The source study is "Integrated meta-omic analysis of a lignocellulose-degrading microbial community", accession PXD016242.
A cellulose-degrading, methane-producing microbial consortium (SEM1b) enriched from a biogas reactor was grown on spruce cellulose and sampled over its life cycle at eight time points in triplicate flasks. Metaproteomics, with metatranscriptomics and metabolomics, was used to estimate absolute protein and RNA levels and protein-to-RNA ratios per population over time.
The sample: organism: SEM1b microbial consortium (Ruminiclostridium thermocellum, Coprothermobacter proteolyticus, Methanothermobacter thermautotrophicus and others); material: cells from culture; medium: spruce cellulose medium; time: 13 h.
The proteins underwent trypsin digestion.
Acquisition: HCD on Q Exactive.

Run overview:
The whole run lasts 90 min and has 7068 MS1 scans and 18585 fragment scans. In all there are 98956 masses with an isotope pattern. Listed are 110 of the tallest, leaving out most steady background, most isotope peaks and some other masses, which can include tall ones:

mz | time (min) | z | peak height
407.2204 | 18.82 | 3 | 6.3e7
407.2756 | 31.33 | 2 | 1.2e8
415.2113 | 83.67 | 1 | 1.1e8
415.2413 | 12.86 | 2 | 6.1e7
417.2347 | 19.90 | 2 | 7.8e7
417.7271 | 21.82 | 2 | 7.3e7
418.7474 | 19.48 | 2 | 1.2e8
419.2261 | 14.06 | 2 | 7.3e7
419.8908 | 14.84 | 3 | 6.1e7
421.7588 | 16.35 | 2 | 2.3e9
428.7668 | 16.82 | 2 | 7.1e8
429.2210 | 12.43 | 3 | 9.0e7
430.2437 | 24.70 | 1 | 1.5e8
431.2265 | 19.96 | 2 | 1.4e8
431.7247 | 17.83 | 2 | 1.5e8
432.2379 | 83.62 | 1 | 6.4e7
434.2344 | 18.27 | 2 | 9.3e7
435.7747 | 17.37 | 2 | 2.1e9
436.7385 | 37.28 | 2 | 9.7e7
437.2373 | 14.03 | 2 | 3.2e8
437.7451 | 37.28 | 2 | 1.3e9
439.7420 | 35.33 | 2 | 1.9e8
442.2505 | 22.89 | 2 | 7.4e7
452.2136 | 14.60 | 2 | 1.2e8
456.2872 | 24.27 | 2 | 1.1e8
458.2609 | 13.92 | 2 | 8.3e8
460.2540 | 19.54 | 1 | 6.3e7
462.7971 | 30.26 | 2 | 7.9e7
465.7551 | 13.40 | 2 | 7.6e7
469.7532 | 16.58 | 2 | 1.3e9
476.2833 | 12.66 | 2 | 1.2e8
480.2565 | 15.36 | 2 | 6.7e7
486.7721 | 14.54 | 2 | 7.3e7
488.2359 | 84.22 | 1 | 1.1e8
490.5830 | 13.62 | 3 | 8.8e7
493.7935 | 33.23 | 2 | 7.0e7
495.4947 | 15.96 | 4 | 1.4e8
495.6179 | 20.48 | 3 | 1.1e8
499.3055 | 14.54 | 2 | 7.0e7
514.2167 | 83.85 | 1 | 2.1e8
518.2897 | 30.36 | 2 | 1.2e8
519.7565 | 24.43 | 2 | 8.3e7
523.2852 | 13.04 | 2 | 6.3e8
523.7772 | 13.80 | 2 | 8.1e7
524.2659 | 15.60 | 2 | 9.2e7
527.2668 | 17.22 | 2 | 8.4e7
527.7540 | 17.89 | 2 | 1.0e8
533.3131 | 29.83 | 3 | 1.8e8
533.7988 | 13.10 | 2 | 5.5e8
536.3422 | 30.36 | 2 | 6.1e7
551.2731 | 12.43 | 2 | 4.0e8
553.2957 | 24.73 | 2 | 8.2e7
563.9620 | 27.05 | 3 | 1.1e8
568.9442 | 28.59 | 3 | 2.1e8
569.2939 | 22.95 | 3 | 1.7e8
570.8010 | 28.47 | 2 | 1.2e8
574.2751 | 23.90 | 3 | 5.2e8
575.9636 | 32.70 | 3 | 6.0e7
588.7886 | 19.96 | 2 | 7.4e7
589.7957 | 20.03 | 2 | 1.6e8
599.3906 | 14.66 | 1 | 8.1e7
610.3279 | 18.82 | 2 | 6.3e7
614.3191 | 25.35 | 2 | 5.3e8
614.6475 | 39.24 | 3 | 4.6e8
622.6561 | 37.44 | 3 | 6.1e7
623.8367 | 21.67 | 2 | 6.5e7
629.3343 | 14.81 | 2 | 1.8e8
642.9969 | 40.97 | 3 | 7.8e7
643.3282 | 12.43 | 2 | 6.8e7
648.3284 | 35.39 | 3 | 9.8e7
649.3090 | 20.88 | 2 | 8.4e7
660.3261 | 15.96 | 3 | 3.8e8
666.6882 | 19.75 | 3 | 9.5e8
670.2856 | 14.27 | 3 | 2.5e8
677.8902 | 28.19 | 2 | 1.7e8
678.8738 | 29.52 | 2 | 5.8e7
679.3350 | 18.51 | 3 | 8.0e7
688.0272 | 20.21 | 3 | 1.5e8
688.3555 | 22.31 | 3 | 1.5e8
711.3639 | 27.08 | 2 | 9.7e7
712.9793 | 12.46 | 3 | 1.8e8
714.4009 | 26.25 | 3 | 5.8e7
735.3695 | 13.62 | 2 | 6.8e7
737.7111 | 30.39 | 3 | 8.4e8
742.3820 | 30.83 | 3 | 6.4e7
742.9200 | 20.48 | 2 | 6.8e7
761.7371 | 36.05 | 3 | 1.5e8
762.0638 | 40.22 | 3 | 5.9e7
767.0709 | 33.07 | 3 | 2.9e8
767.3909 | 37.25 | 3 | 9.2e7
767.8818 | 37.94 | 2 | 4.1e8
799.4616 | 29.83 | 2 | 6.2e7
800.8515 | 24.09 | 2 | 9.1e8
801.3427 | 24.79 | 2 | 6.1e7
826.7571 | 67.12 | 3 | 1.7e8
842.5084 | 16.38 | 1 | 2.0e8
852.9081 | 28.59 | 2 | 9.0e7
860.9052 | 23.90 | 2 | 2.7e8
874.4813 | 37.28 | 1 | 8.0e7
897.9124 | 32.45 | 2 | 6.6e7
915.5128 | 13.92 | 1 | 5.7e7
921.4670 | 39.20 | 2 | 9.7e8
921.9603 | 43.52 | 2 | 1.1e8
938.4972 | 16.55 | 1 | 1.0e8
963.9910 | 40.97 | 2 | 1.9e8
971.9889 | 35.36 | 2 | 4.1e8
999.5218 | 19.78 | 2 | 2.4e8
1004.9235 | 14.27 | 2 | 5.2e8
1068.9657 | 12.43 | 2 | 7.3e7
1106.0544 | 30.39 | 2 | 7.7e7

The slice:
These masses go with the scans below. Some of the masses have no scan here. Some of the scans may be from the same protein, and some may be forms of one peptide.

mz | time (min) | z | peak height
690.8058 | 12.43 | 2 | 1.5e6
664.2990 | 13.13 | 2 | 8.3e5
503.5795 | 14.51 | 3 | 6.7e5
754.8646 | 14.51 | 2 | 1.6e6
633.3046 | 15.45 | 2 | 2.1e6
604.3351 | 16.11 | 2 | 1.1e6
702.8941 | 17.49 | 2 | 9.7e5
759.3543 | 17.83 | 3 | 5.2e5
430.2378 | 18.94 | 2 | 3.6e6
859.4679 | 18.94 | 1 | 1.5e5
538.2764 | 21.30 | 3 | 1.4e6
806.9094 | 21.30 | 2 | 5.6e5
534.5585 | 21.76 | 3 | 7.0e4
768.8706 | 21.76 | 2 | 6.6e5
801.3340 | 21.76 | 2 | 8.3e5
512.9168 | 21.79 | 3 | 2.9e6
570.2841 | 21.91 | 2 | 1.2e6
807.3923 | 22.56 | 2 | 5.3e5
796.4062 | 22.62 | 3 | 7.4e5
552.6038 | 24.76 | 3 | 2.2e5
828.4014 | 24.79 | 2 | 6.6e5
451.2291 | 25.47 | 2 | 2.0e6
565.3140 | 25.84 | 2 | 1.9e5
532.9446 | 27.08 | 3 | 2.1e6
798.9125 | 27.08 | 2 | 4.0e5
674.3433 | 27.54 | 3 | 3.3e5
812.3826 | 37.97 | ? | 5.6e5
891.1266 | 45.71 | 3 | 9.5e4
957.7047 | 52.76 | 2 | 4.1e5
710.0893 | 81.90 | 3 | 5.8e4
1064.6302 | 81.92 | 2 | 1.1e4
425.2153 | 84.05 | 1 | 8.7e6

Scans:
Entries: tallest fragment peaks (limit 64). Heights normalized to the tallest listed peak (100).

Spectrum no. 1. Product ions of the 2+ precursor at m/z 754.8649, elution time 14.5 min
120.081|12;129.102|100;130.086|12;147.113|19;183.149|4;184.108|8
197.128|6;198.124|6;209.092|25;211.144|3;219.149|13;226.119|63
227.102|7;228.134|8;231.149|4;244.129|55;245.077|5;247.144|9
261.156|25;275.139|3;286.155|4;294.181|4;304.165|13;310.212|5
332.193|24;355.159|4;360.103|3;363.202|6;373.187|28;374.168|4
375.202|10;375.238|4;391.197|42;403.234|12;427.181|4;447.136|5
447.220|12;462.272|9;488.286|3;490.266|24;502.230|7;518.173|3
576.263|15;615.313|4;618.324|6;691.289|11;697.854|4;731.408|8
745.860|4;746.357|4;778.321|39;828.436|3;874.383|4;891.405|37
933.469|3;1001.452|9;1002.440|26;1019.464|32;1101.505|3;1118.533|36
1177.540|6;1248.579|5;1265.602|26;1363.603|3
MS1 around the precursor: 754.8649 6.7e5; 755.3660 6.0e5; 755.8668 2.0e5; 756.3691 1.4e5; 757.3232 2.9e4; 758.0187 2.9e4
Assignment: DKFVQLSDEDANK
Assignment confidence: secure, 99%
Source protein: Rubredoxin-type Fe(Cys)4 protein (Cthe_0063, A3DBH5, Acetivibrio thermocellus)
Annotation: 120.081 -> imm F; 129.102 -> y1-H2O; 130.086 -> y1-NH3; 147.113 -> y1; 219.149 -> internal FV-CO; 226.119 -> b2-H2O; 227.102 -> b2-NH3; 228.134 -> internal VQ; 244.129 -> b2; 245.077 -> internal DE; 247.144 -> internal FV; 261.156 -> y2; 332.193 -> y3; 360.103 -> internal DED; 363.202 -> a3; 373.187 -> b3-H2O; 374.168 -> b3-NH3; 375.202 -> internal FVQ; 375.238 -> internal KFV; 391.197 -> b3; 447.136 -> internal SDED; 447.220 -> y4; 462.272 -> a4; 488.286 -> internal FVQL; 490.266 -> b4; 576.263 -> y5; 618.324 -> b5; 691.289 -> y6; 731.408 -> b6; 745.860 -> prec-H2O²⁺; 746.357 -> prec-NH3²⁺; 778.321 -> y7; 874.383 -> y8-NH3; 891.405 -> y8; 933.469 -> b8; 1001.452 -> y9-H2O; 1002.440 -> y9-NH3; 1019.464 -> y9; 1101.505 -> y10-NH3; 1118.533 -> y10; 1177.540 -> b10; 1248.579 -> b11; 1265.602 -> y11

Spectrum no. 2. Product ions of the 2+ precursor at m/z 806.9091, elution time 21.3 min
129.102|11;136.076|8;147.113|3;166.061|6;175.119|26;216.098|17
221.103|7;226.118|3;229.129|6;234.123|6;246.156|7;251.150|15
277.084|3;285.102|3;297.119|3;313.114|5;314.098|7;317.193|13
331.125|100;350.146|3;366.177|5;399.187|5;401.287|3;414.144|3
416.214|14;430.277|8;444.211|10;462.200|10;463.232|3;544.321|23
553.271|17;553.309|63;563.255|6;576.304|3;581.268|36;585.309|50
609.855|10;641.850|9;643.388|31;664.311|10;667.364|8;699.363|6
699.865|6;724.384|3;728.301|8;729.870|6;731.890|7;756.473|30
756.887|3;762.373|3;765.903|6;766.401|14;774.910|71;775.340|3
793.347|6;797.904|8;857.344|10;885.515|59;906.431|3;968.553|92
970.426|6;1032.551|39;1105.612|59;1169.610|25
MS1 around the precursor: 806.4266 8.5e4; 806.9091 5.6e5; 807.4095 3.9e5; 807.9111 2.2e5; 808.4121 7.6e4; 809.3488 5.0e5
Assignment: TNDIHM[Oxidation]EIVNLAAR
Assignment confidence: secure, 99%
Source protein: Rubredoxin-type Fe(Cys)4 protein (Cthe_0063, A3DBH5, Acetivibrio thermocellus)
Annotation: 175.119 -> y1; 216.098 -> b2; 229.129 -> y2-NH3; 246.156 -> y2; 251.150 -> internal IH; 277.084 -> internal M[Oxidation]E; 285.102 -> internal HM[Oxidation]; 313.114 -> b3-H2O; 314.098 -> b3-NH3; 317.193 -> y3; 331.125 -> b3; 366.177 -> internal DIH; 414.144 -> internal HM[Oxidation]E; 416.214 -> a4; 430.277 -> y4; 444.211 -> b4; 544.321 -> y5; 553.271 -> a5; 553.309 -> y10-CH4SO²⁺; 563.255 -> b5-H2O; 576.304 -> y10-H2O²⁺; 581.268 -> b5; 585.309 -> y10²⁺; 609.855 -> y11-CH4SO²⁺; 641.850 -> y11²⁺; 643.388 -> y6; 667.364 -> y12-CH4SO²⁺; 699.363 -> y12²⁺; 699.865 -> y12²⁺ 13C; 728.301 -> b6; 756.473 -> y7; 774.910 -> prec-CH4SO²⁺; 793.347 -> b7-CH4SO; 797.904 -> prec-H2O²⁺; 857.344 -> b7; 885.515 -> y8; 906.431 -> b8-CH4SO; 968.553 -> y9-CH4SO; 970.426 -> b8; 1032.551 -> y9; 1105.612 -> y10-CH4SO; 1169.610 -> y10

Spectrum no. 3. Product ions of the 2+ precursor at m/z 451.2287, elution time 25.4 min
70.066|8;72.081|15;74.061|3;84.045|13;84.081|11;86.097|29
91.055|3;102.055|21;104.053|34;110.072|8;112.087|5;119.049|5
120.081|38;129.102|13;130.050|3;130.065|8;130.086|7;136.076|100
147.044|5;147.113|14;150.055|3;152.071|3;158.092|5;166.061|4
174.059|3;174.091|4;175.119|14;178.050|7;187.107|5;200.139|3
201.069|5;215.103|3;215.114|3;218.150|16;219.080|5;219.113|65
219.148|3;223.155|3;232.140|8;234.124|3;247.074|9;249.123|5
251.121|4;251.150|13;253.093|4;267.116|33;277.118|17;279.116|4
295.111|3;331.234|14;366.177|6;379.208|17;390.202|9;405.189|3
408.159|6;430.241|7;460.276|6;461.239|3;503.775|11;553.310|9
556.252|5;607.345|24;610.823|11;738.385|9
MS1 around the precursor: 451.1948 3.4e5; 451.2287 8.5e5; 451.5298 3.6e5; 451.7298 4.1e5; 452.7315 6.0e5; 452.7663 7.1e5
Assignment: YMFELAK
Assignment confidence: secure, 99%
Source protein: Translation initiation factor IF-3 (infC, A3DES8, Acetivibrio thermocellus)
Annotation: 84.045 -> imm E-H2O; 84.081 -> imm K-NH3; 86.097 -> imm L/I; 102.055 -> imm E; 104.053 -> imm M; 120.081 -> imm F; 129.102 -> y1-H2O; 130.086 -> y1-NH3; 136.076 -> imm Y; 147.113 -> y1; 200.139 -> y2-H2O; 218.150 -> y2; 249.123 -> internal FE-CO; 251.121 -> internal MF-CO; 267.116 -> a2; 277.118 -> internal FE; 279.116 -> internal MF; 295.111 -> b2; 331.234 -> y3; 390.202 -> internal FEL; 408.159 -> internal MFE; 460.276 -> y4; 461.239 -> internal FELA; 607.345 -> y5; 738.385 -> y6

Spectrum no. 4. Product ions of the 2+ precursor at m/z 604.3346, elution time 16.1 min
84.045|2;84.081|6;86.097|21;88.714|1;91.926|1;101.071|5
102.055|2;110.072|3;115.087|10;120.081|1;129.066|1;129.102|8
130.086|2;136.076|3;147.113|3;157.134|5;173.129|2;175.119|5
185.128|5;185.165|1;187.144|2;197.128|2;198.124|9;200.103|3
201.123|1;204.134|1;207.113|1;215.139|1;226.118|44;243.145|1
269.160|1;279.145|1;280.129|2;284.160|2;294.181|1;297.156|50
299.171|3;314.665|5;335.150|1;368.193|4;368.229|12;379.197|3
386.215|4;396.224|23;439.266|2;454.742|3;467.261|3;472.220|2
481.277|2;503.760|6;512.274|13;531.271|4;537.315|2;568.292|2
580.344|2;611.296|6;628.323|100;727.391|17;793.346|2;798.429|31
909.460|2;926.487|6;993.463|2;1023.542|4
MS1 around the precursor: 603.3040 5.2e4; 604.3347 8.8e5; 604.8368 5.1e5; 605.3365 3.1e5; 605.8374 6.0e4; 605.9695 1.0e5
Assignment: IAPQAVPPVC[Carbamidomethyl]R
Assignment confidence: secure, 99%
Source protein: Translation initiation factor IF-3 (infC, A3DES8, Acetivibrio thermocellus)
Annotation: 84.045 -> imm Q-NH3; 86.097 -> imm L/I; 101.071 -> imm Q; 157.134 -> a2; 175.119 -> y1; 185.128 -> b2; 197.128 -> internal VP; 198.124 -> internal PQ-CO; 200.103 -> internal QA; 226.118 -> internal PQ; 294.181 -> internal VPP; 297.156 -> internal APQ; 299.171 -> internal QAV; 314.665 -> y5²⁺; 335.150 -> y2; 368.193 -> internal APQA; 396.224 -> internal PQAV; 481.277 -> b5; 503.760 -> y9-NH3²⁺; 512.274 -> y9²⁺; 531.271 -> y4; 580.344 -> b6; 611.296 -> y5-NH3; 628.323 -> y5; 727.391 -> y6; 798.429 -> y7; 909.460 -> y8-NH3; 926.487 -> y8; 1023.542 -> y9

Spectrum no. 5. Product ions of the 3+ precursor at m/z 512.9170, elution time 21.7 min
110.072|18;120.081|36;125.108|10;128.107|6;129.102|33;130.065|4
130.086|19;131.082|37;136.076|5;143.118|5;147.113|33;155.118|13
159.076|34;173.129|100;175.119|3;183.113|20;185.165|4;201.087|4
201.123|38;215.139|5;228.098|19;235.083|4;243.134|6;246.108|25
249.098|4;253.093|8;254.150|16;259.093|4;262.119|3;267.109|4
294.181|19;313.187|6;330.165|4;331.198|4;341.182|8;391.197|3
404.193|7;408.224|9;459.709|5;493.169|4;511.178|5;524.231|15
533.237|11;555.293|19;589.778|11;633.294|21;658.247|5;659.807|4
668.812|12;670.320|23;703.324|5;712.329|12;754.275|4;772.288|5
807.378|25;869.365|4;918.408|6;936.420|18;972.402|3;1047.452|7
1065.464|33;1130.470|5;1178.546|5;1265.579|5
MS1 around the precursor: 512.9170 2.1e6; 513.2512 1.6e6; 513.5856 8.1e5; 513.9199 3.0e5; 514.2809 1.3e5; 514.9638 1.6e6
Assignment: LSASIEEHDFNFK
Assignment confidence: secure, 99%
Source protein: Translation initiation factor IF-3 (infC, A3DES8, Acetivibrio thermocellus)
Annotation: 110.072 -> imm H; 120.081 -> imm F; 129.102 -> y1-H2O; 130.086 -> y1-NH3; 131.082 -> internal SA-CO; 147.113 -> y1; 159.076 -> internal SA; 173.129 -> a2; 183.113 -> b2-H2O; 201.123 -> b2; 215.139 -> internal IE-CO; 228.098 -> internal SAS-H2O; 243.134 -> internal IE; 246.108 -> internal SAS; 249.098 -> internal EH-H2O; 253.093 -> internal HD; 254.150 -> b3-H2O; 259.093 -> internal EE; 262.119 -> internal FN; 267.109 -> internal EH; 294.181 -> y2; 330.165 -> internal SIE; 341.182 -> b4-H2O; 391.197 -> y3-NH3; 404.193 -> y6²⁺; 408.224 -> y3; 459.709 -> y7-H2O²⁺; 511.178 -> internal EEHD; 524.231 -> y8-H2O²⁺; 533.237 -> y8²⁺; 555.293 -> y4; 589.778 -> y9²⁺; 633.294 -> y10²⁺; 659.807 -> y11-H2O²⁺; 668.812 -> y11²⁺; 670.320 -> y5; 703.324 -> y12-H2O²⁺; 712.329 -> y12²⁺; 807.378 -> y6; 918.408 -> y7-H2O; 936.420 -> y7; 1047.452 -> y8-H2O; 1065.464 -> y8; 1178.546 -> y9; 1265.579 -> y10

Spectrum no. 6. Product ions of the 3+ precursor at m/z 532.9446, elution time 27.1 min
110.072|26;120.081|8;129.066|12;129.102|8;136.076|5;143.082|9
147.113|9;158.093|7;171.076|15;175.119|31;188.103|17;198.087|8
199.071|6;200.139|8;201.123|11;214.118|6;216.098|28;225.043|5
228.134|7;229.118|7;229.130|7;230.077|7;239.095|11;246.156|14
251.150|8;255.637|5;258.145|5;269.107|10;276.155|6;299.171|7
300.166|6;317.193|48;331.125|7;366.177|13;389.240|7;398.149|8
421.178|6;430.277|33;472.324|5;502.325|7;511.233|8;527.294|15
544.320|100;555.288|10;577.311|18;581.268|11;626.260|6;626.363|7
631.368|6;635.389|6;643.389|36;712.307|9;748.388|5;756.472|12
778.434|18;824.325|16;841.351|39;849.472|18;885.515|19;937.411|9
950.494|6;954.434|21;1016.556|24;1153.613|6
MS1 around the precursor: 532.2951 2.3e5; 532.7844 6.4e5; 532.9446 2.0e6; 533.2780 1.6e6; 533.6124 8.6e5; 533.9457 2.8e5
Compared with scan 2, this peptide measures about 15.99 Da lighter. Shared peaks include scan 2's y1, y2, y3, y4, y5, y6, y7 and y8. Shifted by that mass: scan 2's b6 to 712.307, b7 to 841.351, b8 to 954.434, y9 to 1016.556, y10 to 1153.613.
Assignment: TNDIHMEIVNLAAR
Assignment confidence: secure, 99%
Source protein: Rubredoxin-type Fe(Cys)4 protein (Cthe_0063, A3DBH5, Acetivibrio thermocellus)
Annotation: 110.072 -> imm H; 143.082 -> internal AA; 158.093 -> y1-NH3; 175.119 -> y1; 188.103 -> a2; 198.087 -> b2-H2O; 199.071 -> b2-NH3; 200.139 -> internal NL-CO; 201.123 -> internal DI-CO; 214.118 -> internal VN; 216.098 -> b2; 228.134 -> internal NL; 229.118 -> internal DI; 229.130 -> y2-NH3; 230.077 -> internal ND; 246.156 -> y2; 251.150 -> internal IH; 269.107 -> internal HM; 299.171 -> internal NLA; 300.166 -> y3-NH3; 317.193 -> y3; 331.125 -> b3; 366.177 -> internal DIH; 398.149 -> internal HME; 421.178 -> b7²⁺; 430.277 -> y4; 511.233 -> internal IHME; 527.294 -> y5-NH3; 544.320 -> y5; 577.311 -> y10²⁺; 581.268 -> b5; 626.363 -> y6-NH3; 643.389 -> y6; 712.307 -> b6; 748.388 -> y13²⁺; 756.472 -> y7; 824.325 -> b7-NH3; 841.351 -> b7; 885.515 -> y8; 937.411 -> b8-NH3; 954.434 -> b8; 1016.556 -> y9; 1153.613 -> y10

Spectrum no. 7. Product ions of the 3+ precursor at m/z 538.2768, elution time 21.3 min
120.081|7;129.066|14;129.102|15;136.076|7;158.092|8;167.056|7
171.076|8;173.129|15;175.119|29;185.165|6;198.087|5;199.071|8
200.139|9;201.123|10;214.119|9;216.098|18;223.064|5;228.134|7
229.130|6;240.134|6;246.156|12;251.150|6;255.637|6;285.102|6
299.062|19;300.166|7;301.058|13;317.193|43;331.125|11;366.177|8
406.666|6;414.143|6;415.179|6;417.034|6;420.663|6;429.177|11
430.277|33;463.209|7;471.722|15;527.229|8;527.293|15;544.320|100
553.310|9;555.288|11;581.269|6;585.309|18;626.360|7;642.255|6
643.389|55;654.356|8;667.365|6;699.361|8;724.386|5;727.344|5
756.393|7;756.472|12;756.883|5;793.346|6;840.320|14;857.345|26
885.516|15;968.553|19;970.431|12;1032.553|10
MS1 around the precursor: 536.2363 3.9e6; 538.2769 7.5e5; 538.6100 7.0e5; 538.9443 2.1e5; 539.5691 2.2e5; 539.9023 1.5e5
The same neutral mass as scan 2, in a different charge state and at about the same time. Recurring here: that scan's y4, y5, y6, y7, y8, y9, y10²⁺ and y12²⁺.
Assignment: TNDIHM[Oxidation]EIVNLAAR
Assignment confidence: secure, 99%
Source protein: Rubredoxin-type Fe(Cys)4 protein (Cthe_0063, A3DBH5, Acetivibrio thermocellus)
Annotation: 158.092 -> y1-NH3; 175.119 -> y1; 198.087 -> b2-H2O; 199.071 -> b2-NH3; 200.139 -> internal NL-CO; 214.119 -> internal VN; 216.098 -> b2; 228.134 -> internal NL; 229.130 -> y2-NH3; 246.156 -> y2; 251.150 -> internal IH; 285.102 -> internal HM[Oxidation]; 300.166 -> y3-NH3; 317.193 -> y3; 331.125 -> b3; 366.177 -> internal DIH; 414.143 -> internal HM[Oxidation]E; 420.663 -> b7-NH3²⁺; 429.177 -> b7²⁺; 430.277 -> y4; 527.229 -> internal IHM[Oxidation]E; 527.293 -> y5-NH3; 544.320 -> y5; 553.310 -> y10-CH4SO²⁺; 581.269 -> b5; 585.309 -> y10²⁺; 626.360 -> y6-NH3; 643.389 -> y6; 667.365 -> y12-CH4SO²⁺; 699.361 -> y12²⁺; 756.472 -> y7; 793.346 -> b7-CH4SO; 840.320 -> b7-NH3; 857.345 -> b7; 885.516 -> y8; 968.553 -> y9-CH4SO; 970.431 -> b8; 1032.553 -> y9

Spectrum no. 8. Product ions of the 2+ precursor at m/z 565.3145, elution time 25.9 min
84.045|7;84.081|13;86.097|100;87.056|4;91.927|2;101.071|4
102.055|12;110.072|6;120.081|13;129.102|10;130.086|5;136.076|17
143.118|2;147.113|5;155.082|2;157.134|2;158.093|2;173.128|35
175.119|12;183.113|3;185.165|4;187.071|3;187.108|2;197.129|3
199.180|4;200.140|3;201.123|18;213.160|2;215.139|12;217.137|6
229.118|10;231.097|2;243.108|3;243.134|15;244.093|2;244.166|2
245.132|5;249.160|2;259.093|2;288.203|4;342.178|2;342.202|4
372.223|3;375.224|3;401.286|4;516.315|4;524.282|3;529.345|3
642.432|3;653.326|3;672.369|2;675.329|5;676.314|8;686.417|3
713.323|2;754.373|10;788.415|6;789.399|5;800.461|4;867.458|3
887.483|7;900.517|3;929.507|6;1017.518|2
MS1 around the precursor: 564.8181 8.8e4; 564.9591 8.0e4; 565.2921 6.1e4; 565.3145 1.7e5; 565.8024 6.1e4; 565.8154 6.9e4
Assignment: SIENGIDIIR
Assignment confidence: secure, 99%
Source protein: Oxaloacetate decarboxylase, alpha subunit (SAMN05660923_02562, A0A1H3CW68, Tepidimicrobium xylanilyticum)
Annotation: 84.045 -> imm E-H2O; 86.097 -> imm L/I; 87.056 -> imm N; 102.055 -> imm E; 158.093 -> y1-NH3; 173.128 -> a2; 175.119 -> y1; 183.113 -> b2-H2O; 201.123 -> b2; 215.139 -> internal IE-CO; 229.118 -> internal ID; 243.134 -> internal IE; 244.093 -> internal EN; 288.203 -> y2; 342.202 -> internal IDI; 401.286 -> y3; 516.315 -> y4; 686.417 -> y6; 800.461 -> y7; 929.507 -> y8

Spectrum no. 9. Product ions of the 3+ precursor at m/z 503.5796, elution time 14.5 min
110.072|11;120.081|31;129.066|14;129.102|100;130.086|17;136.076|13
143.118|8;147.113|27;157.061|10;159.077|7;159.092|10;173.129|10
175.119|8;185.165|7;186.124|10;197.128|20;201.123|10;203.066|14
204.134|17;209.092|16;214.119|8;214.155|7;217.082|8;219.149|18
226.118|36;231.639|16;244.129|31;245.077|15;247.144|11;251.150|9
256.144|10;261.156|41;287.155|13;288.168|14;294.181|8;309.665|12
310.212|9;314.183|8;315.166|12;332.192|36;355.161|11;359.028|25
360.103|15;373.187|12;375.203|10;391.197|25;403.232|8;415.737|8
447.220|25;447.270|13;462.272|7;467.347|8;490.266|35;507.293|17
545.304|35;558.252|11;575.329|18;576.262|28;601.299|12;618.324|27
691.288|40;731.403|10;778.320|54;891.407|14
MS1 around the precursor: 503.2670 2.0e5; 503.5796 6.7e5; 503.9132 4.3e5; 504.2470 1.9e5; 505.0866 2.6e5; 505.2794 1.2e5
The same neutral mass as scan 1, in a different charge state and at about the same time. The peaks in common include scan 1's y1, y2, y3, y4, y5, y6, y7 and y8.
Assignment: DKFVQLSDEDANK
Assignment confidence: secure, 99%
Source protein: Rubredoxin-type Fe(Cys)4 protein (Cthe_0063, A3DBH5, Acetivibrio thermocellus)
Annotation: 120.081 -> imm F; 129.102 -> y1-H2O; 130.086 -> y1-NH3; 147.113 -> y1; 173.129 -> internal LS-CO; 201.123 -> internal LS; 203.066 -> internal SD; 217.082 -> internal DE-CO; 219.149 -> internal FV-CO; 226.118 -> b2-H2O; 244.129 -> b2; 245.077 -> internal DE; 247.144 -> internal FV; 261.156 -> y2; 309.665 -> b5²⁺; 314.183 -> y3-H2O; 315.166 -> y3-NH3; 332.192 -> y3; 360.103 -> internal DED; 373.187 -> b3-H2O; 375.203 -> internal FVQ; 391.197 -> b3; 447.220 -> y4; 462.272 -> a4; 490.266 -> b4; 558.252 -> y5-H2O; 576.262 -> y5; 601.299 -> b5-NH3; 618.324 -> b5; 691.288 -> y6; 731.403 -> b6; 778.320 -> y7; 891.407 -> y8

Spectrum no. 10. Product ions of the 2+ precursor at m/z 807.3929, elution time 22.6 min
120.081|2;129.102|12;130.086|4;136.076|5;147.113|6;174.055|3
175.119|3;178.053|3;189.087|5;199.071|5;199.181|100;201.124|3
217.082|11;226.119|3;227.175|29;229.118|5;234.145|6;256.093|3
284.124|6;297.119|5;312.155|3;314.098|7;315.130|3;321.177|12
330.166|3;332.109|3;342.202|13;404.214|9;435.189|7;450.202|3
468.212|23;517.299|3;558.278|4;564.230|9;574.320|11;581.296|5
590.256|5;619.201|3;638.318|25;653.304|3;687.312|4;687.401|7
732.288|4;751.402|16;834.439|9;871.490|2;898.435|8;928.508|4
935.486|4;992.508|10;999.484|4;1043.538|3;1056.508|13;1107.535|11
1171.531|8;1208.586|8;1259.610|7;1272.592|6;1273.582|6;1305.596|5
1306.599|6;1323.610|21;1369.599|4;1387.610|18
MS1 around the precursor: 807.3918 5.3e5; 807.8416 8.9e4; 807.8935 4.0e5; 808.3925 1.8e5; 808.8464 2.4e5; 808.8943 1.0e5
Assignment: LIDTDGTM[Oxidation]LGIM[Oxidation]SSK
Assignment confidence: secure, 99%
Source protein: Translation initiation factor IF-3 (infC, A3DES8, Acetivibrio thermocellus)
Annotation: 129.102 -> y1-H2O; 130.086 -> y1-NH3; 147.113 -> y1; 189.087 -> internal DT-CO; 199.071 -> internal DT-H2O; 199.181 -> a2; 201.124 -> internal ID-CO; 217.082 -> internal DT; 227.175 -> b2; 229.118 -> internal ID; 234.145 -> y2; 312.155 -> internal IDT-H2O; 314.098 -> internal DTD-H2O; 321.177 -> y3; 330.166 -> internal IDT; 332.109 -> internal DTD; 342.202 -> b3; 404.214 -> y4-CH4SO; 435.189 -> internal IM[Oxidation]SS; 450.202 -> y4-H2O; 468.212 -> y4; 517.299 -> y5-CH4SO; 558.278 -> b5; 574.320 -> y6-CH4SO; 581.296 -> y5; 638.318 -> y6; 687.401 -> y7-CH4SO; 751.402 -> y7; 834.439 -> y8-CH4SO; 898.435 -> y8; 935.486 -> y9-CH4SO; 992.508 -> y10-CH4SO; 999.484 -> y9; 1056.508 -> y10; 1107.535 -> y11-CH4SO; 1171.531 -> y11; 1208.586 -> y12-CH4SO; 1272.592 -> y12; 1323.610 -> y13-CH4SO; 1369.599 -> y13-H2O; 1387.610 -> y13

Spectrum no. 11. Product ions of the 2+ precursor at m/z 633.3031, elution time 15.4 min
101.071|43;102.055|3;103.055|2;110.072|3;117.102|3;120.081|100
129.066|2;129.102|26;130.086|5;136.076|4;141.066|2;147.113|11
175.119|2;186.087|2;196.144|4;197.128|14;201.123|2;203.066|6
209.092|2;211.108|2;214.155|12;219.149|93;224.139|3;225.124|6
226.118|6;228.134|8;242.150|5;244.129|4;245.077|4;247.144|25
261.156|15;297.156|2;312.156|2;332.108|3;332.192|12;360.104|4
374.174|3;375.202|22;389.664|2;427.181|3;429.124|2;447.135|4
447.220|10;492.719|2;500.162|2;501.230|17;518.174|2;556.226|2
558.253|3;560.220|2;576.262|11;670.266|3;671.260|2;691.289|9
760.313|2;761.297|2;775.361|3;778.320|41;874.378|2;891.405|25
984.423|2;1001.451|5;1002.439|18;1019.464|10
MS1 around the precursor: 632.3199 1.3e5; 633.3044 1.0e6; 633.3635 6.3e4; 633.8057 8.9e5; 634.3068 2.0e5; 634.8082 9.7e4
Against scan 1, the neutral mass is about 243.12 Da lighter. Recurring here: scan 1's y2, y3, y4, y5, y6, y7, y8 and y9. Shifted by that mass: that scan's b4 to 247.144 (b2 here), b5 to 375.202 (b3 here).
Assignment: FVQLSDEDANK
Assignment confidence: secure, 99%
Source protein: Rubredoxin-type Fe(Cys)4 protein (Cthe_0063, A3DBH5, Acetivibrio thermocellus)
Annotation: 101.071 -> imm Q; 102.055 -> imm E; 120.081 -> imm F; 129.102 -> y1-H2O; 130.086 -> y1-NH3; 147.113 -> y1; 186.087 -> internal AN; 201.123 -> internal LS; 203.066 -> internal SD; 214.155 -> internal QL-CO; 219.149 -> a2; 228.134 -> internal VQ; 242.150 -> internal QL; 244.129 -> y2-NH3; 245.077 -> internal DE; 247.144 -> b2; 261.156 -> y2; 332.108 -> internal SDE; 332.192 -> y3; 360.104 -> internal DED; 375.202 -> b3; 389.664 -> y7²⁺; 447.135 -> internal SDED; 447.220 -> y4; 501.230 -> y9-H2O²⁺; 558.253 -> y5-H2O; 576.262 -> y5; 691.289 -> y6; 760.313 -> y7-H2O; 761.297 -> y7-NH3; 778.320 -> y7; 874.378 -> y8-NH3; 891.405 -> y8; 1001.451 -> y9-H2O; 1002.439 -> y9-NH3; 1019.464 -> y9

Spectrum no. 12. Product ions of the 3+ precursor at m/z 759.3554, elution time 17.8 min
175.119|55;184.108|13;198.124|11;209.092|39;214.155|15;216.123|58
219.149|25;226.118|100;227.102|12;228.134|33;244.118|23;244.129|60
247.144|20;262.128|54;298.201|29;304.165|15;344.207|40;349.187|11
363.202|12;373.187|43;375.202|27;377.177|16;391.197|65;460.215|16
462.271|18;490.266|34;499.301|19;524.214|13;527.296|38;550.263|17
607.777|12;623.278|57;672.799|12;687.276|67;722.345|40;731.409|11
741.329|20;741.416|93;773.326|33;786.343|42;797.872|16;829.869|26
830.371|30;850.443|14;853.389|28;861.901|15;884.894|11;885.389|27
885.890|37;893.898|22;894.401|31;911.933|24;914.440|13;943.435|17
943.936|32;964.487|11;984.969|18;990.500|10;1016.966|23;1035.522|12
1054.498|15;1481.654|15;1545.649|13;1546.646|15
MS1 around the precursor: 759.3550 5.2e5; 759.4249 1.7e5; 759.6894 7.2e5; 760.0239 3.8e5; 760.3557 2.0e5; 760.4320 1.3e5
Compared with scan 9, the neutral mass is about 767.33 Da heavier. Recurring here: scan 9's b2, b3, b4 and b6. Shifted by that mass: that scan's y1 to 914.440 (y7 here), y7 to 1545.649 (y13 here).
Assignment: DKFVQLSDEDANKVYM[Oxidation]SDR
Assignment confidence: secure, 99%
Source protein: Rubredoxin-type Fe(Cys)4 protein (Cthe_0063, A3DBH5, Acetivibrio thermocellus)
Annotation: 175.119 -> y1; 219.149 -> internal FV-CO; 226.118 -> b2-H2O; 227.102 -> b2-NH3; 228.134 -> internal VQ; 244.129 -> b2; 247.144 -> internal FV; 363.202 -> a3; 373.187 -> b3-H2O; 375.202 -> internal FVQ; 377.177 -> y3; 391.197 -> b3; 460.215 -> y4-CH4SO; 462.271 -> a4; 490.266 -> b4; 524.214 -> y4; 550.263 -> y9²⁺; 607.777 -> y10²⁺; 623.278 -> y5-CH4SO; 687.276 -> y5; 722.345 -> y6-CH4SO; 731.409 -> b6; 741.329 -> y13-CH4SO²⁺; 773.326 -> y13²⁺; 786.343 -> y6; 797.872 -> y14-CH4SO²⁺; 829.869 -> y14²⁺; 830.371 -> y14²⁺ 13C; 850.443 -> y7-CH4SO; 861.901 -> y15-CH4SO²⁺; 884.894 -> y15-H2O²⁺; 885.389 -> y15-NH3²⁺; 885.890 -> y15-NH3²⁺ 13C; 893.898 -> y15²⁺; 894.401 -> y15²⁺ 13C; 914.440 -> y7; 943.435 -> y16²⁺; 943.936 -> y16²⁺ 13C; 964.487 -> y8-CH4SO; 984.969 -> y17-CH4SO²⁺; 1016.966 -> y17²⁺; 1035.522 -> y9-CH4SO; 1481.654 -> y13-CH4SO; 1545.649 -> y13; 1546.646 -> y13 13C

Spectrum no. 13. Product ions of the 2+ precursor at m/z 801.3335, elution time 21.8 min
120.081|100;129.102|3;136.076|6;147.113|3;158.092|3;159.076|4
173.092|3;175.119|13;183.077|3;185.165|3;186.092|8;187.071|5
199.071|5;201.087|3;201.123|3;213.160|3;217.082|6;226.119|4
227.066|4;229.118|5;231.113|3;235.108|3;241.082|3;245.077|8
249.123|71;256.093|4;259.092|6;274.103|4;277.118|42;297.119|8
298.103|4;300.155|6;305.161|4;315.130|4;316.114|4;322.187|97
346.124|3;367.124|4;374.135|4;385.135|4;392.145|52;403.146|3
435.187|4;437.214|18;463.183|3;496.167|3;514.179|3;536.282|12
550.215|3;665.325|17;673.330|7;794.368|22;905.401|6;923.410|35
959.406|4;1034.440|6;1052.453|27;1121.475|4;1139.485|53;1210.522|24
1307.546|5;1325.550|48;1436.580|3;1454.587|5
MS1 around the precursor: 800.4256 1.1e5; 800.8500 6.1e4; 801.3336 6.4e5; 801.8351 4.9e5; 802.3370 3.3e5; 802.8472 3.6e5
Assignment: FEDASEEEEVDFR
Assignment confidence: secure, 99%
Source protein: Vitamin B12-dependent ribonucleotide reductase (Cthe_0053, A3DBG5, Acetivibrio thermocellus)
Annotation: 120.081 -> imm F; 158.092 -> y1-NH3; 159.076 -> internal AS; 175.119 -> y1; 187.071 -> internal DA; 199.071 -> internal SE-H2O; 201.123 -> internal EV-CO; 217.082 -> internal SE; 227.066 -> internal ED-H2O; 229.118 -> internal EV; 241.082 -> internal EE-H2O; 245.077 -> internal ED; 249.123 -> a2; 256.093 -> internal DAS-H2O; 259.092 -> internal EE; 274.103 -> internal DAS; 277.118 -> b2; 298.103 -> internal EDA-H2O; 305.161 -> y2-NH3; 316.114 -> internal EDA; 322.187 -> y2; 346.124 -> internal SEE; 374.135 -> b3-H2O; 392.145 -> b3; 403.146 -> internal EDAS; 435.187 -> a4; 437.214 -> y3; 463.183 -> b4; 536.282 -> y4; 550.215 -> b5; 665.325 -> y5; 794.368 -> y6; 905.401 -> y7-H2O; 923.410 -> y7; 1034.440 -> y8-H2O; 1052.453 -> y8; 1121.475 -> y9-H2O; 1139.485 -> y9; 1210.522 -> y10; 1307.546 -> y11-H2O; 1325.550 -> y11; 1436.580 -> y12-H2O; 1454.587 -> y12

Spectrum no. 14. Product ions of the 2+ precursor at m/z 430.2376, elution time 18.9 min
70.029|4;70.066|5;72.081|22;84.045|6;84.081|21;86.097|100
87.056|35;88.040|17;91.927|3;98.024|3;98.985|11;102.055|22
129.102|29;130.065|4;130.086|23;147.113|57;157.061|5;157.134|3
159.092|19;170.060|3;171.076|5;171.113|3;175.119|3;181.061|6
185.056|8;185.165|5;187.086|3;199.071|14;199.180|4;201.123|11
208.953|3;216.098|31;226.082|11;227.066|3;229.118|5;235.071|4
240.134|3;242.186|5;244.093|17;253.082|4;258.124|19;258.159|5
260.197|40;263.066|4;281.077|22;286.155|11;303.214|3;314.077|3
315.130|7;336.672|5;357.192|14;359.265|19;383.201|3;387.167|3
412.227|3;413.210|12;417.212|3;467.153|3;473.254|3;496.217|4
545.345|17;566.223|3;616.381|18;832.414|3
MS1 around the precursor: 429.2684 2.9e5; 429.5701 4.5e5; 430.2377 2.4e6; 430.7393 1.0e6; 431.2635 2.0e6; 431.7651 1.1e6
Assignment: NEAWVIK
Assignment confidence: secure, 99%
Source protein: Rubredoxin-type Fe(Cys)4 protein (Cthe_0063, A3DBH5, Acetivibrio thermocellus)
Annotation: 72.081 -> imm V; 84.045 -> imm E-H2O; 84.081 -> imm K-NH3; 86.097 -> imm L/I; 87.056 -> a1; 102.055 -> imm E; 129.102 -> y1-H2O; 130.086 -> y1-NH3; 147.113 -> y1; 159.092 -> imm W; 216.098 -> a2; 226.082 -> b2-H2O; 227.066 -> b2-NH3; 242.186 -> y2-H2O; 244.093 -> b2; 258.124 -> internal AW; 258.159 -> internal WV-CO; 260.197 -> y2; 286.155 -> internal WV; 315.130 -> b3; 357.192 -> internal AWV; 359.265 -> y3; 387.167 -> internal EAW; 545.345 -> y4; 616.381 -> y5

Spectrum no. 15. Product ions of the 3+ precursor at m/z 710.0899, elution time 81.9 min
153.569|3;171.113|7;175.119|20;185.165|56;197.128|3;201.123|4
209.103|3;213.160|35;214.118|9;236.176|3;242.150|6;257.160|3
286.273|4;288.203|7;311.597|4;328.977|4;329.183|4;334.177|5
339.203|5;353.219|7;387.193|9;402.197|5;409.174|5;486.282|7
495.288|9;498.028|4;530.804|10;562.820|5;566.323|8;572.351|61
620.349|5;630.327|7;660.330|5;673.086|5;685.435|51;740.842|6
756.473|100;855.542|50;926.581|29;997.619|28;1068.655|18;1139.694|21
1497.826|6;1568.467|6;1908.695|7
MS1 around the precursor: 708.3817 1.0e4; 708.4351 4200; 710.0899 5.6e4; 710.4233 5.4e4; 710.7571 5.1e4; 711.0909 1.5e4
Assignment: VLSAAALTYVAAAAVAIGNLLR
Assignment confidence: secure, 99%
Source protein: Peptidase membrane zinc metallopeptidase (Cthe_0570, A3DCX7, Acetivibrio thermocellus)
Annotation: 171.113 -> internal VA; 175.119 -> y1; 185.165 -> a2; 201.123 -> internal LS; 213.160 -> b2; 214.118 -> internal AAA; 242.150 -> internal VAA; 288.203 -> y2; 334.177 -> internal YVA; 353.219 -> b4-H2O; 495.288 -> b6-H2O; 572.351 -> y5; 685.435 -> y6; 756.473 -> y7; 855.542 -> y8; 926.581 -> y9; 997.619 -> y10; 1068.655 -> y11; 1139.694 -> y12

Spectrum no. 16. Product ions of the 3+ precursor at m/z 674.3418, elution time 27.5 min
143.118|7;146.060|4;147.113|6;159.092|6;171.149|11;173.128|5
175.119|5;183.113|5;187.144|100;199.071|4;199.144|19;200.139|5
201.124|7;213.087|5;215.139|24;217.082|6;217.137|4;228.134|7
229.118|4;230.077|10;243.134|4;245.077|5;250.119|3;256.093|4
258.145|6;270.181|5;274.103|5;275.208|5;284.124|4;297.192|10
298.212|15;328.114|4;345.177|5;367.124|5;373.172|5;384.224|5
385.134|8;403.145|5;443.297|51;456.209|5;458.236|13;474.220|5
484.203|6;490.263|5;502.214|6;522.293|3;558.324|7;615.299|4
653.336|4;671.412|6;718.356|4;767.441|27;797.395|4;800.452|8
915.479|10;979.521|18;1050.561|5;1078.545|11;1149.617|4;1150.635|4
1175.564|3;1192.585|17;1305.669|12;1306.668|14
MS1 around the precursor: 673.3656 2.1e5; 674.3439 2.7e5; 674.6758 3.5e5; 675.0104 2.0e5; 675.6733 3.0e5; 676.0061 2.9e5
Assignment: TLEDTGVLNYDEIDPAKK
Assignment confidence: secure, 99%
Source protein: Peptidase membrane zinc metallopeptidase (Cthe_0570, A3DCX7, Acetivibrio thermocellus)
Annotation: 147.113 -> y1; 187.144 -> a2; 199.071 -> internal DT-H2O; 200.139 -> internal AK; 201.124 -> internal ID-CO; 213.087 -> internal DP; 215.139 -> b2; 217.082 -> internal DT; 228.134 -> internal LN; 229.118 -> internal ID; 243.134 -> internal LE; 245.077 -> internal ED; 256.093 -> internal DTG-H2O; 258.145 -> internal TGV; 270.181 -> internal GVL; 274.103 -> internal DTG; 275.208 -> y2; 284.124 -> internal DPA; 297.192 -> internal PAK; 373.172 -> internal DTGV; 384.224 -> internal GVLN; 403.145 -> internal EDTG; 443.297 -> y4; 490.263 -> internal VLNY; 558.324 -> y5; 653.336 -> y11²⁺; 671.412 -> y6; 800.452 -> y7; 915.479 -> y8; 1078.545 -> y9; 1175.564 -> y10-NH3; 1192.585 -> y10; 1305.669 -> y11; 1306.668 -> y11 13C

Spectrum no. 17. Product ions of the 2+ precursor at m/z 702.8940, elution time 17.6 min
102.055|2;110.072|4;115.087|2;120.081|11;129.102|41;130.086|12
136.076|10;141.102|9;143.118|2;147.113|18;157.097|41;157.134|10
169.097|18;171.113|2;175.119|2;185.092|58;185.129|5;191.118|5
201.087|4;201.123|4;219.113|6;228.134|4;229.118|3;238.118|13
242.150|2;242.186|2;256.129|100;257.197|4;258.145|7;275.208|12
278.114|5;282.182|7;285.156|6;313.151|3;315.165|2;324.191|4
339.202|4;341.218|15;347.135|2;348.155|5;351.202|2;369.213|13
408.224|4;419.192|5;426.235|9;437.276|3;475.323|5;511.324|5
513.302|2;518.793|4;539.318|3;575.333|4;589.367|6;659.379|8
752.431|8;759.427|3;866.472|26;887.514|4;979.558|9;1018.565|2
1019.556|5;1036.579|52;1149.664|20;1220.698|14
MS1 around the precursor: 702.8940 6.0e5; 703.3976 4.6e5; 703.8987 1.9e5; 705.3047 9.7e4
Assignment: FAEAVKDVAVVEK
Assignment confidence: uncertain, 60%
Lower-ranked matches: another sequence or form (uncertain, 40%)
Source protein: Translation initiation factor IF-3 (infC, A3DES8, Acetivibrio thermocellus), if the peptide is right
Annotation: 102.055 -> imm E; 120.081 -> imm F; 129.102 -> y1-H2O; 130.086 -> y1-NH3; 147.113 -> y1; 191.118 -> a2; 219.113 -> b2; 258.145 -> y2-H2O; 315.165 -> b6-NH3²⁺; 348.155 -> b3; 419.192 -> b4; 759.427 -> y7; 887.514 -> y8

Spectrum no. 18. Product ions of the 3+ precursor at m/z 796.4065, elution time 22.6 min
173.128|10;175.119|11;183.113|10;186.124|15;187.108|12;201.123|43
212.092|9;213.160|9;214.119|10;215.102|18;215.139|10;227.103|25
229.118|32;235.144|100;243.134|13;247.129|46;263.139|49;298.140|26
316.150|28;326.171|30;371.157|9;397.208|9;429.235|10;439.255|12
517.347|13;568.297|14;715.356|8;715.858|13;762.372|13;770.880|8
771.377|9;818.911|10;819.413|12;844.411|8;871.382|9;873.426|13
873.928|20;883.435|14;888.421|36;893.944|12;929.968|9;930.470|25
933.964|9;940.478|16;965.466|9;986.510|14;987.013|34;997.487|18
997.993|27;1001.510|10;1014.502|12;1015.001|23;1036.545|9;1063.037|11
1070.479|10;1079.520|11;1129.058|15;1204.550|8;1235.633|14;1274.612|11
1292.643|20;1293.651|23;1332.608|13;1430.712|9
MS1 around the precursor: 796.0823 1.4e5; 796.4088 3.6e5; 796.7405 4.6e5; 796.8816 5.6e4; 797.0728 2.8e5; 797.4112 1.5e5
Assignment: VYAGPEHNHQAQKPEVLELDI
Assignment confidence: probable, 90%
Source protein: Large ribosomal subunit protein uL13 (rplM, L7VLE0, Thermoclostridium stercorarium)
Annotation: 229.118 -> y2-H2O; 235.144 -> a2; 247.129 -> y2; 263.139 -> b2; 326.171 -> internal PEV; 439.255 -> internal PEVL; 568.297 -> internal PEVLE; 1014.502 -> b18²⁺; 1015.001 -> b18²⁺ 13C; 1063.037 -> y19²⁺; 1204.550 -> b11; 1332.608 -> b12

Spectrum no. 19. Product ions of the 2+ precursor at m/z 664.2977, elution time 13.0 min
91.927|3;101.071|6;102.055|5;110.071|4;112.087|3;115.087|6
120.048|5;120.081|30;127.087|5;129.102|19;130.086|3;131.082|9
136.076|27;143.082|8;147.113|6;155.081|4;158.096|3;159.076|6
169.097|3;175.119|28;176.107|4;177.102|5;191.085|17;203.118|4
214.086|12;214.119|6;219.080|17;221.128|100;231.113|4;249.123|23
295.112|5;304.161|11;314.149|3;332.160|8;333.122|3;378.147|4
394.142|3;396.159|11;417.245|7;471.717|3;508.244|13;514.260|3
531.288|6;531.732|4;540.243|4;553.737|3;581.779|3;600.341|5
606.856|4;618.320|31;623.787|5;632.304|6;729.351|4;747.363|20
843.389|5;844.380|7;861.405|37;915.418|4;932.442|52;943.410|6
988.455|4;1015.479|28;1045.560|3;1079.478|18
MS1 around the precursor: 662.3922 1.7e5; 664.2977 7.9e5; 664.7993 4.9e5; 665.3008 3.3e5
Assignment: TFM[Oxidation]ANESNIER
Assignment confidence: probable, 90%
Source protein: Large ribosomal subunit protein uL13 (rplM, L7VLE0, Thermoclostridium stercorarium)
Annotation: 102.055 -> imm E; 112.087 -> imm R-NH3; 120.081 -> imm F; 175.119 -> y1; 191.085 -> internal M[Oxidation]A-CO; 219.080 -> internal M[Oxidation]A; 221.128 -> a2; 231.113 -> b2-H2O; 249.123 -> b2; 295.112 -> internal FM[Oxidation]; 304.161 -> y2; 332.160 -> b3-CH4SO; 333.122 -> internal M[Oxidation]AN; 378.147 -> b3-H2O; 396.159 -> b3; 417.245 -> y3; 508.244 -> y9-CH4SO²⁺; 514.260 -> y4-NH3; 531.288 -> y4; 531.732 -> y9-NH3²⁺; 540.243 -> y9²⁺; 618.320 -> y5; 632.304 -> prec-CH4SO²⁺; 729.351 -> y6-H2O; 747.363 -> y6; 843.389 -> y7-H2O; 844.380 -> y7-NH3; 861.405 -> y7; 915.418 -> y8-NH3; 932.442 -> y8; 1015.479 -> y9-CH4SO; 1079.478 -> y9

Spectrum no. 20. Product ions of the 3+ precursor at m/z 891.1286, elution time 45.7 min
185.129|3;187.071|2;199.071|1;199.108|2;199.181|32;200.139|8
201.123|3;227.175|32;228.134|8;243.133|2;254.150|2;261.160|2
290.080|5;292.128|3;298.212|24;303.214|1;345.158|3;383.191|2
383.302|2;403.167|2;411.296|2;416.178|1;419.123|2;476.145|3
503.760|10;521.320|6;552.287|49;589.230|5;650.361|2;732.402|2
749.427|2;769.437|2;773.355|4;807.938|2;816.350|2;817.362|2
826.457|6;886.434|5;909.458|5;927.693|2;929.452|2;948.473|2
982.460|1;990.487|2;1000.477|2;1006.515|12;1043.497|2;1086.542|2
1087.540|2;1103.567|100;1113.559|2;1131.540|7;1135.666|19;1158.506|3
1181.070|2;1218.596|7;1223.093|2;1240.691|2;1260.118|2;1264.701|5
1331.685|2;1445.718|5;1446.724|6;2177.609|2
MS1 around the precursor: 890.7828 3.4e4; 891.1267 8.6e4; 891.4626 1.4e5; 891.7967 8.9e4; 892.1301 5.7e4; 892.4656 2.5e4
Assignment: IIALC[Carbamidomethyl]EEGININLDPPC[Carbamidomethyl]VEAFKR
Assignment confidence: secure, 99%
Source protein: Rubredoxin-type Fe(Cys)4 protein (Cthe_0063, A3DBH5, Acetivibrio thermocellus)
Annotation: 185.129 -> internal IA; 187.071 -> internal EG; 199.181 -> a2; 200.139 -> internal IN-CO; 227.175 -> b2; 228.134 -> internal IN; 261.160 -> y4²⁺; 290.080 -> internal C[Carbamidomethyl]E; 298.212 -> b3; 303.214 -> y2; 345.158 -> internal ALC[Carbamidomethyl]; 383.302 -> a4; 403.167 -> internal LC[Carbamidomethyl]E; 411.296 -> b4; 419.123 -> internal C[Carbamidomethyl]EE; 476.145 -> internal C[Carbamidomethyl]EEG; 503.760 -> y8²⁺; 521.320 -> y4; 552.287 -> y9²⁺; 650.361 -> y5; 732.402 -> y6-NH3; 749.427 -> y6; 886.434 -> b8; 909.458 -> y7; 1006.515 -> y8; 1086.542 -> y9-NH3; 1087.540 -> y9-NH3 13C; 1103.567 -> y9; 1113.559 -> b10; 1218.596 -> y10; 1223.093 -> y21²⁺; 1331.685 -> y11; 1445.718 -> y12; 1446.724 -> y12 13C

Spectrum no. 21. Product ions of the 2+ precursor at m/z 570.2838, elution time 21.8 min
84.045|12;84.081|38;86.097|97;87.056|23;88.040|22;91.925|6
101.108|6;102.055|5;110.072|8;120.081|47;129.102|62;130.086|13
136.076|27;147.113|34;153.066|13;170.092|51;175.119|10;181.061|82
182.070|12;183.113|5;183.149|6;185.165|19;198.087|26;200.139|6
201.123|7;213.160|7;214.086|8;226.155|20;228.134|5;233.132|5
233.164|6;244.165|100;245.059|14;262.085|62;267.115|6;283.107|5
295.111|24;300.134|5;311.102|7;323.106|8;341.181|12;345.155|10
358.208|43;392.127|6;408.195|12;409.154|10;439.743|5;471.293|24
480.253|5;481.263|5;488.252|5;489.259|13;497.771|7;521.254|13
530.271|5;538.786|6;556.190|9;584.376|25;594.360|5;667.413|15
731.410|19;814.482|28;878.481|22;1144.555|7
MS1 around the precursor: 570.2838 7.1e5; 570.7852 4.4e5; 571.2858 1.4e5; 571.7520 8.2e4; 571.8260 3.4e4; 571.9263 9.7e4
Assignment: NM[Oxidation]FM[Oxidation]ILNPK
Assignment confidence: secure, 99%
Source protein: Translation initiation factor IF-3 (infC, A3DES8, Acetivibrio thermocellus)
Annotation: 84.081 -> imm K-NH3; 86.097 -> imm L/I; 87.056 -> a1; 101.108 -> imm K; 120.081 -> imm F; 129.102 -> y1-H2O; 130.086 -> y1-NH3; 147.113 -> y1; 198.087 -> b2-CH4SO; 200.139 -> internal LN-CO; 226.155 -> y2-H2O; 228.134 -> internal LN; 244.165 -> y2; 245.059 -> b2-NH3; 262.085 -> b2; 267.115 -> internal M[Oxidation]F-CO; 295.111 -> internal M[Oxidation]F; 341.181 -> y3-NH3; 345.155 -> b3-CH4SO; 358.208 -> y3; 392.127 -> b3-NH3; 408.195 -> internal FM[Oxidation]I; 409.154 -> b3; 439.743 -> y7²⁺; 471.293 -> y4; 488.252 -> internal M[Oxidation]ILN; 556.190 -> b4; 584.376 -> y5; 667.413 -> y6-CH4SO; 731.410 -> y6; 814.482 -> y7-CH4SO; 878.481 -> y7

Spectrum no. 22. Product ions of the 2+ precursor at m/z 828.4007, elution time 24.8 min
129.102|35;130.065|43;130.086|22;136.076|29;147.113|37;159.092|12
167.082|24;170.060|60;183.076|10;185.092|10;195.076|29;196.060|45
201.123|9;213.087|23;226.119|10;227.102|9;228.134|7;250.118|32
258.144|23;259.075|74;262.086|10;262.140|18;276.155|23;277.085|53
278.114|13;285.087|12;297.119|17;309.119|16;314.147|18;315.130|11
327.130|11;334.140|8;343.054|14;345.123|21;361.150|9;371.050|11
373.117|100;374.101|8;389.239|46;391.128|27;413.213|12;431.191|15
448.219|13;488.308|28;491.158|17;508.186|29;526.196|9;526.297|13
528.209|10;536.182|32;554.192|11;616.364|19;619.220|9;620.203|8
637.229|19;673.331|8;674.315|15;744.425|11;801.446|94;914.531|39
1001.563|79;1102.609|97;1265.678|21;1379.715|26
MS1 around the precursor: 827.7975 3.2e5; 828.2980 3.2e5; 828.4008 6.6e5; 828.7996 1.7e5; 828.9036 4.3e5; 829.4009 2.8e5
Assignment: EM[Oxidation]NYTSLGQQVLEK
Assignment confidence: secure, 99%
Source protein: Translation initiation factor IF-3 (infC, A3DES8, Acetivibrio thermocellus)
Annotation: 129.102 -> y1-H2O; 130.086 -> y1-NH3; 136.076 -> imm Y; 147.113 -> y1; 201.123 -> internal SL; 213.087 -> b2-CH4SO; 228.134 -> internal QV; 250.118 -> internal NY-CO; 258.144 -> y2-H2O; 259.075 -> b2-H2O; 262.086 -> internal M[Oxidation]N; 276.155 -> y2; 277.085 -> b2; 278.114 -> internal NY; 314.147 -> internal GQQ; 327.130 -> b3-CH4SO; 373.117 -> b3-H2O; 374.101 -> b3-NH3; 389.239 -> y3; 391.128 -> b3; 413.213 -> internal GQQV; 488.308 -> y4; 526.196 -> a4; 536.182 -> b4-H2O; 554.192 -> b4; 616.364 -> y5; 637.229 -> b5-H2O; 744.425 -> y6; 801.446 -> y7; 914.531 -> y8; 1001.563 -> y9; 1102.609 -> y10; 1265.678 -> y11; 1379.715 -> y12

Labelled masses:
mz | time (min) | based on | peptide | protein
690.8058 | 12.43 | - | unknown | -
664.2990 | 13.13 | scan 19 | TFM[Oxidation]ANESNIER | rplM
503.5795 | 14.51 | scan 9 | DKFVQLSDEDANK | Rubredoxin-type Fe(Cys)4 protein (A3DBH5)
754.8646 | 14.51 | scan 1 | DKFVQLSDEDANK | Rubredoxin-type Fe(Cys)4 protein (A3DBH5)
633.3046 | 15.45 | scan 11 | FVQLSDEDANK | Rubredoxin-type Fe(Cys)4 protein (A3DBH5)
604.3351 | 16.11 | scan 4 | IAPQAVPPVC[Carbamidomethyl]R | infC
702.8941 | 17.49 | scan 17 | FAEAVKDVAVVEK (uncertain) | infC, if the peptide is right
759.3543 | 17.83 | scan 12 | DKFVQLSDEDANKVYM[Oxidation]SDR | Rubredoxin-type Fe(Cys)4 protein (A3DBH5)
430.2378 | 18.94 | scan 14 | NEAWVIK | Rubredoxin-type Fe(Cys)4 protein (A3DBH5)
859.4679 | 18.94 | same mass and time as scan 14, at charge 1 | NEAWVIK | Rubredoxin-type Fe(Cys)4 protein (A3DBH5)
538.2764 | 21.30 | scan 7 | TNDIHM[Oxidation]EIVNLAAR | Rubredoxin-type Fe(Cys)4 protein (A3DBH5)
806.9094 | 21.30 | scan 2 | TNDIHM[Oxidation]EIVNLAAR | Rubredoxin-type Fe(Cys)4 protein (A3DBH5)
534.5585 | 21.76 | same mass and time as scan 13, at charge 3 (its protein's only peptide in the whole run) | FEDASEEEEVDFR | Vitamin B12-dependent ribonucleotide reductase (A3DBG5) (rests on one peptide)
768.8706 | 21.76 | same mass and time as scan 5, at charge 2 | LSASIEEHDFNFK | infC
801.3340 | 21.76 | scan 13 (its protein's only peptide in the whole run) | FEDASEEEEVDFR | Vitamin B12-dependent ribonucleotide reductase (A3DBG5) (rests on one peptide)
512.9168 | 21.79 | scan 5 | LSASIEEHDFNFK | infC
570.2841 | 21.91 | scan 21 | NM[Oxidation]FM[Oxidation]ILNPK | infC
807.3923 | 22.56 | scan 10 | LIDTDGTM[Oxidation]LGIM[Oxidation]SSK | infC
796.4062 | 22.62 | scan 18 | VYAGPEHNHQAQKPEVLELDI | rplM
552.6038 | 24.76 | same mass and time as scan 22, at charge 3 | EM[Oxidation]NYTSLGQQVLEK | infC
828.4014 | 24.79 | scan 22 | EM[Oxidation]NYTSLGQQVLEK | infC
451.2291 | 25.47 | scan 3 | YMFELAK | infC
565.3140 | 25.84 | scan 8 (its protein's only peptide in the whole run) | SIENGIDIIR | Oxaloacetate decarboxylase, alpha subunit (A0A1H3CW68) (rests on one peptide)
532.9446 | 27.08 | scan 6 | TNDIHMEIVNLAAR | Rubredoxin-type Fe(Cys)4 protein (A3DBH5)
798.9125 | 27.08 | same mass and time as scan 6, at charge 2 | TNDIHMEIVNLAAR | Rubredoxin-type Fe(Cys)4 protein (A3DBH5)
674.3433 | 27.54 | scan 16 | TLEDTGVLNYDEIDPAKK | Peptidase membrane zinc metallopeptidase (A3DCX7)
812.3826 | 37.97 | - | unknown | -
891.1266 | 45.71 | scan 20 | IIALC[Carbamidomethyl]EEGININLDPPC[Carbamidomethyl]VEAFKR | Rubredoxin-type Fe(Cys)4 protein (A3DBH5)
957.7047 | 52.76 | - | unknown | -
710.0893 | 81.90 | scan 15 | VLSAAALTYVAAAAVAIGNLLR | Peptidase membrane zinc metallopeptidase (A3DCX7)
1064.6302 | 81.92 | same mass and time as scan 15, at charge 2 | VLSAAALTYVAAAAVAIGNLLR | Peptidase membrane zinc metallopeptidase (A3DCX7)
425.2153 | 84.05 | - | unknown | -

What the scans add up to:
- Scans 1, 2, 6, 7, 9, 11, 12, 14 and 20: 6 peptides of Rubredoxin-type Fe(Cys)4 protein (Cthe_0063, A3DBH5, Acetivibrio thermocellus). These scans cover residues 31-86 and 89-95 of its 111 residues.
- Scans 3, 4, 5, 10, 21 and 22: 6 peptides of Translation initiation factor IF-3 (infC, A3DES8, Acetivibrio thermocellus). These scans cover residues 13-27, 43-53, 60-66, 85-97, 121-134 and 155-163 of its 164 residues. Scan 17 may belong here too.
- Scans 15 and 16: 2 peptides of Peptidase membrane zinc metallopeptidase (Cthe_0570, A3DCX7, Acetivibrio thermocellus). These scans cover residues 179-218 of its 227 residues.
- Scans 18 and 19: 2 peptides of Large ribosomal subunit protein uL13 (rplM, L7VLE0, Thermoclostridium stercorarium). These scans cover residues 3-13 and 124-144 of its 144 residues.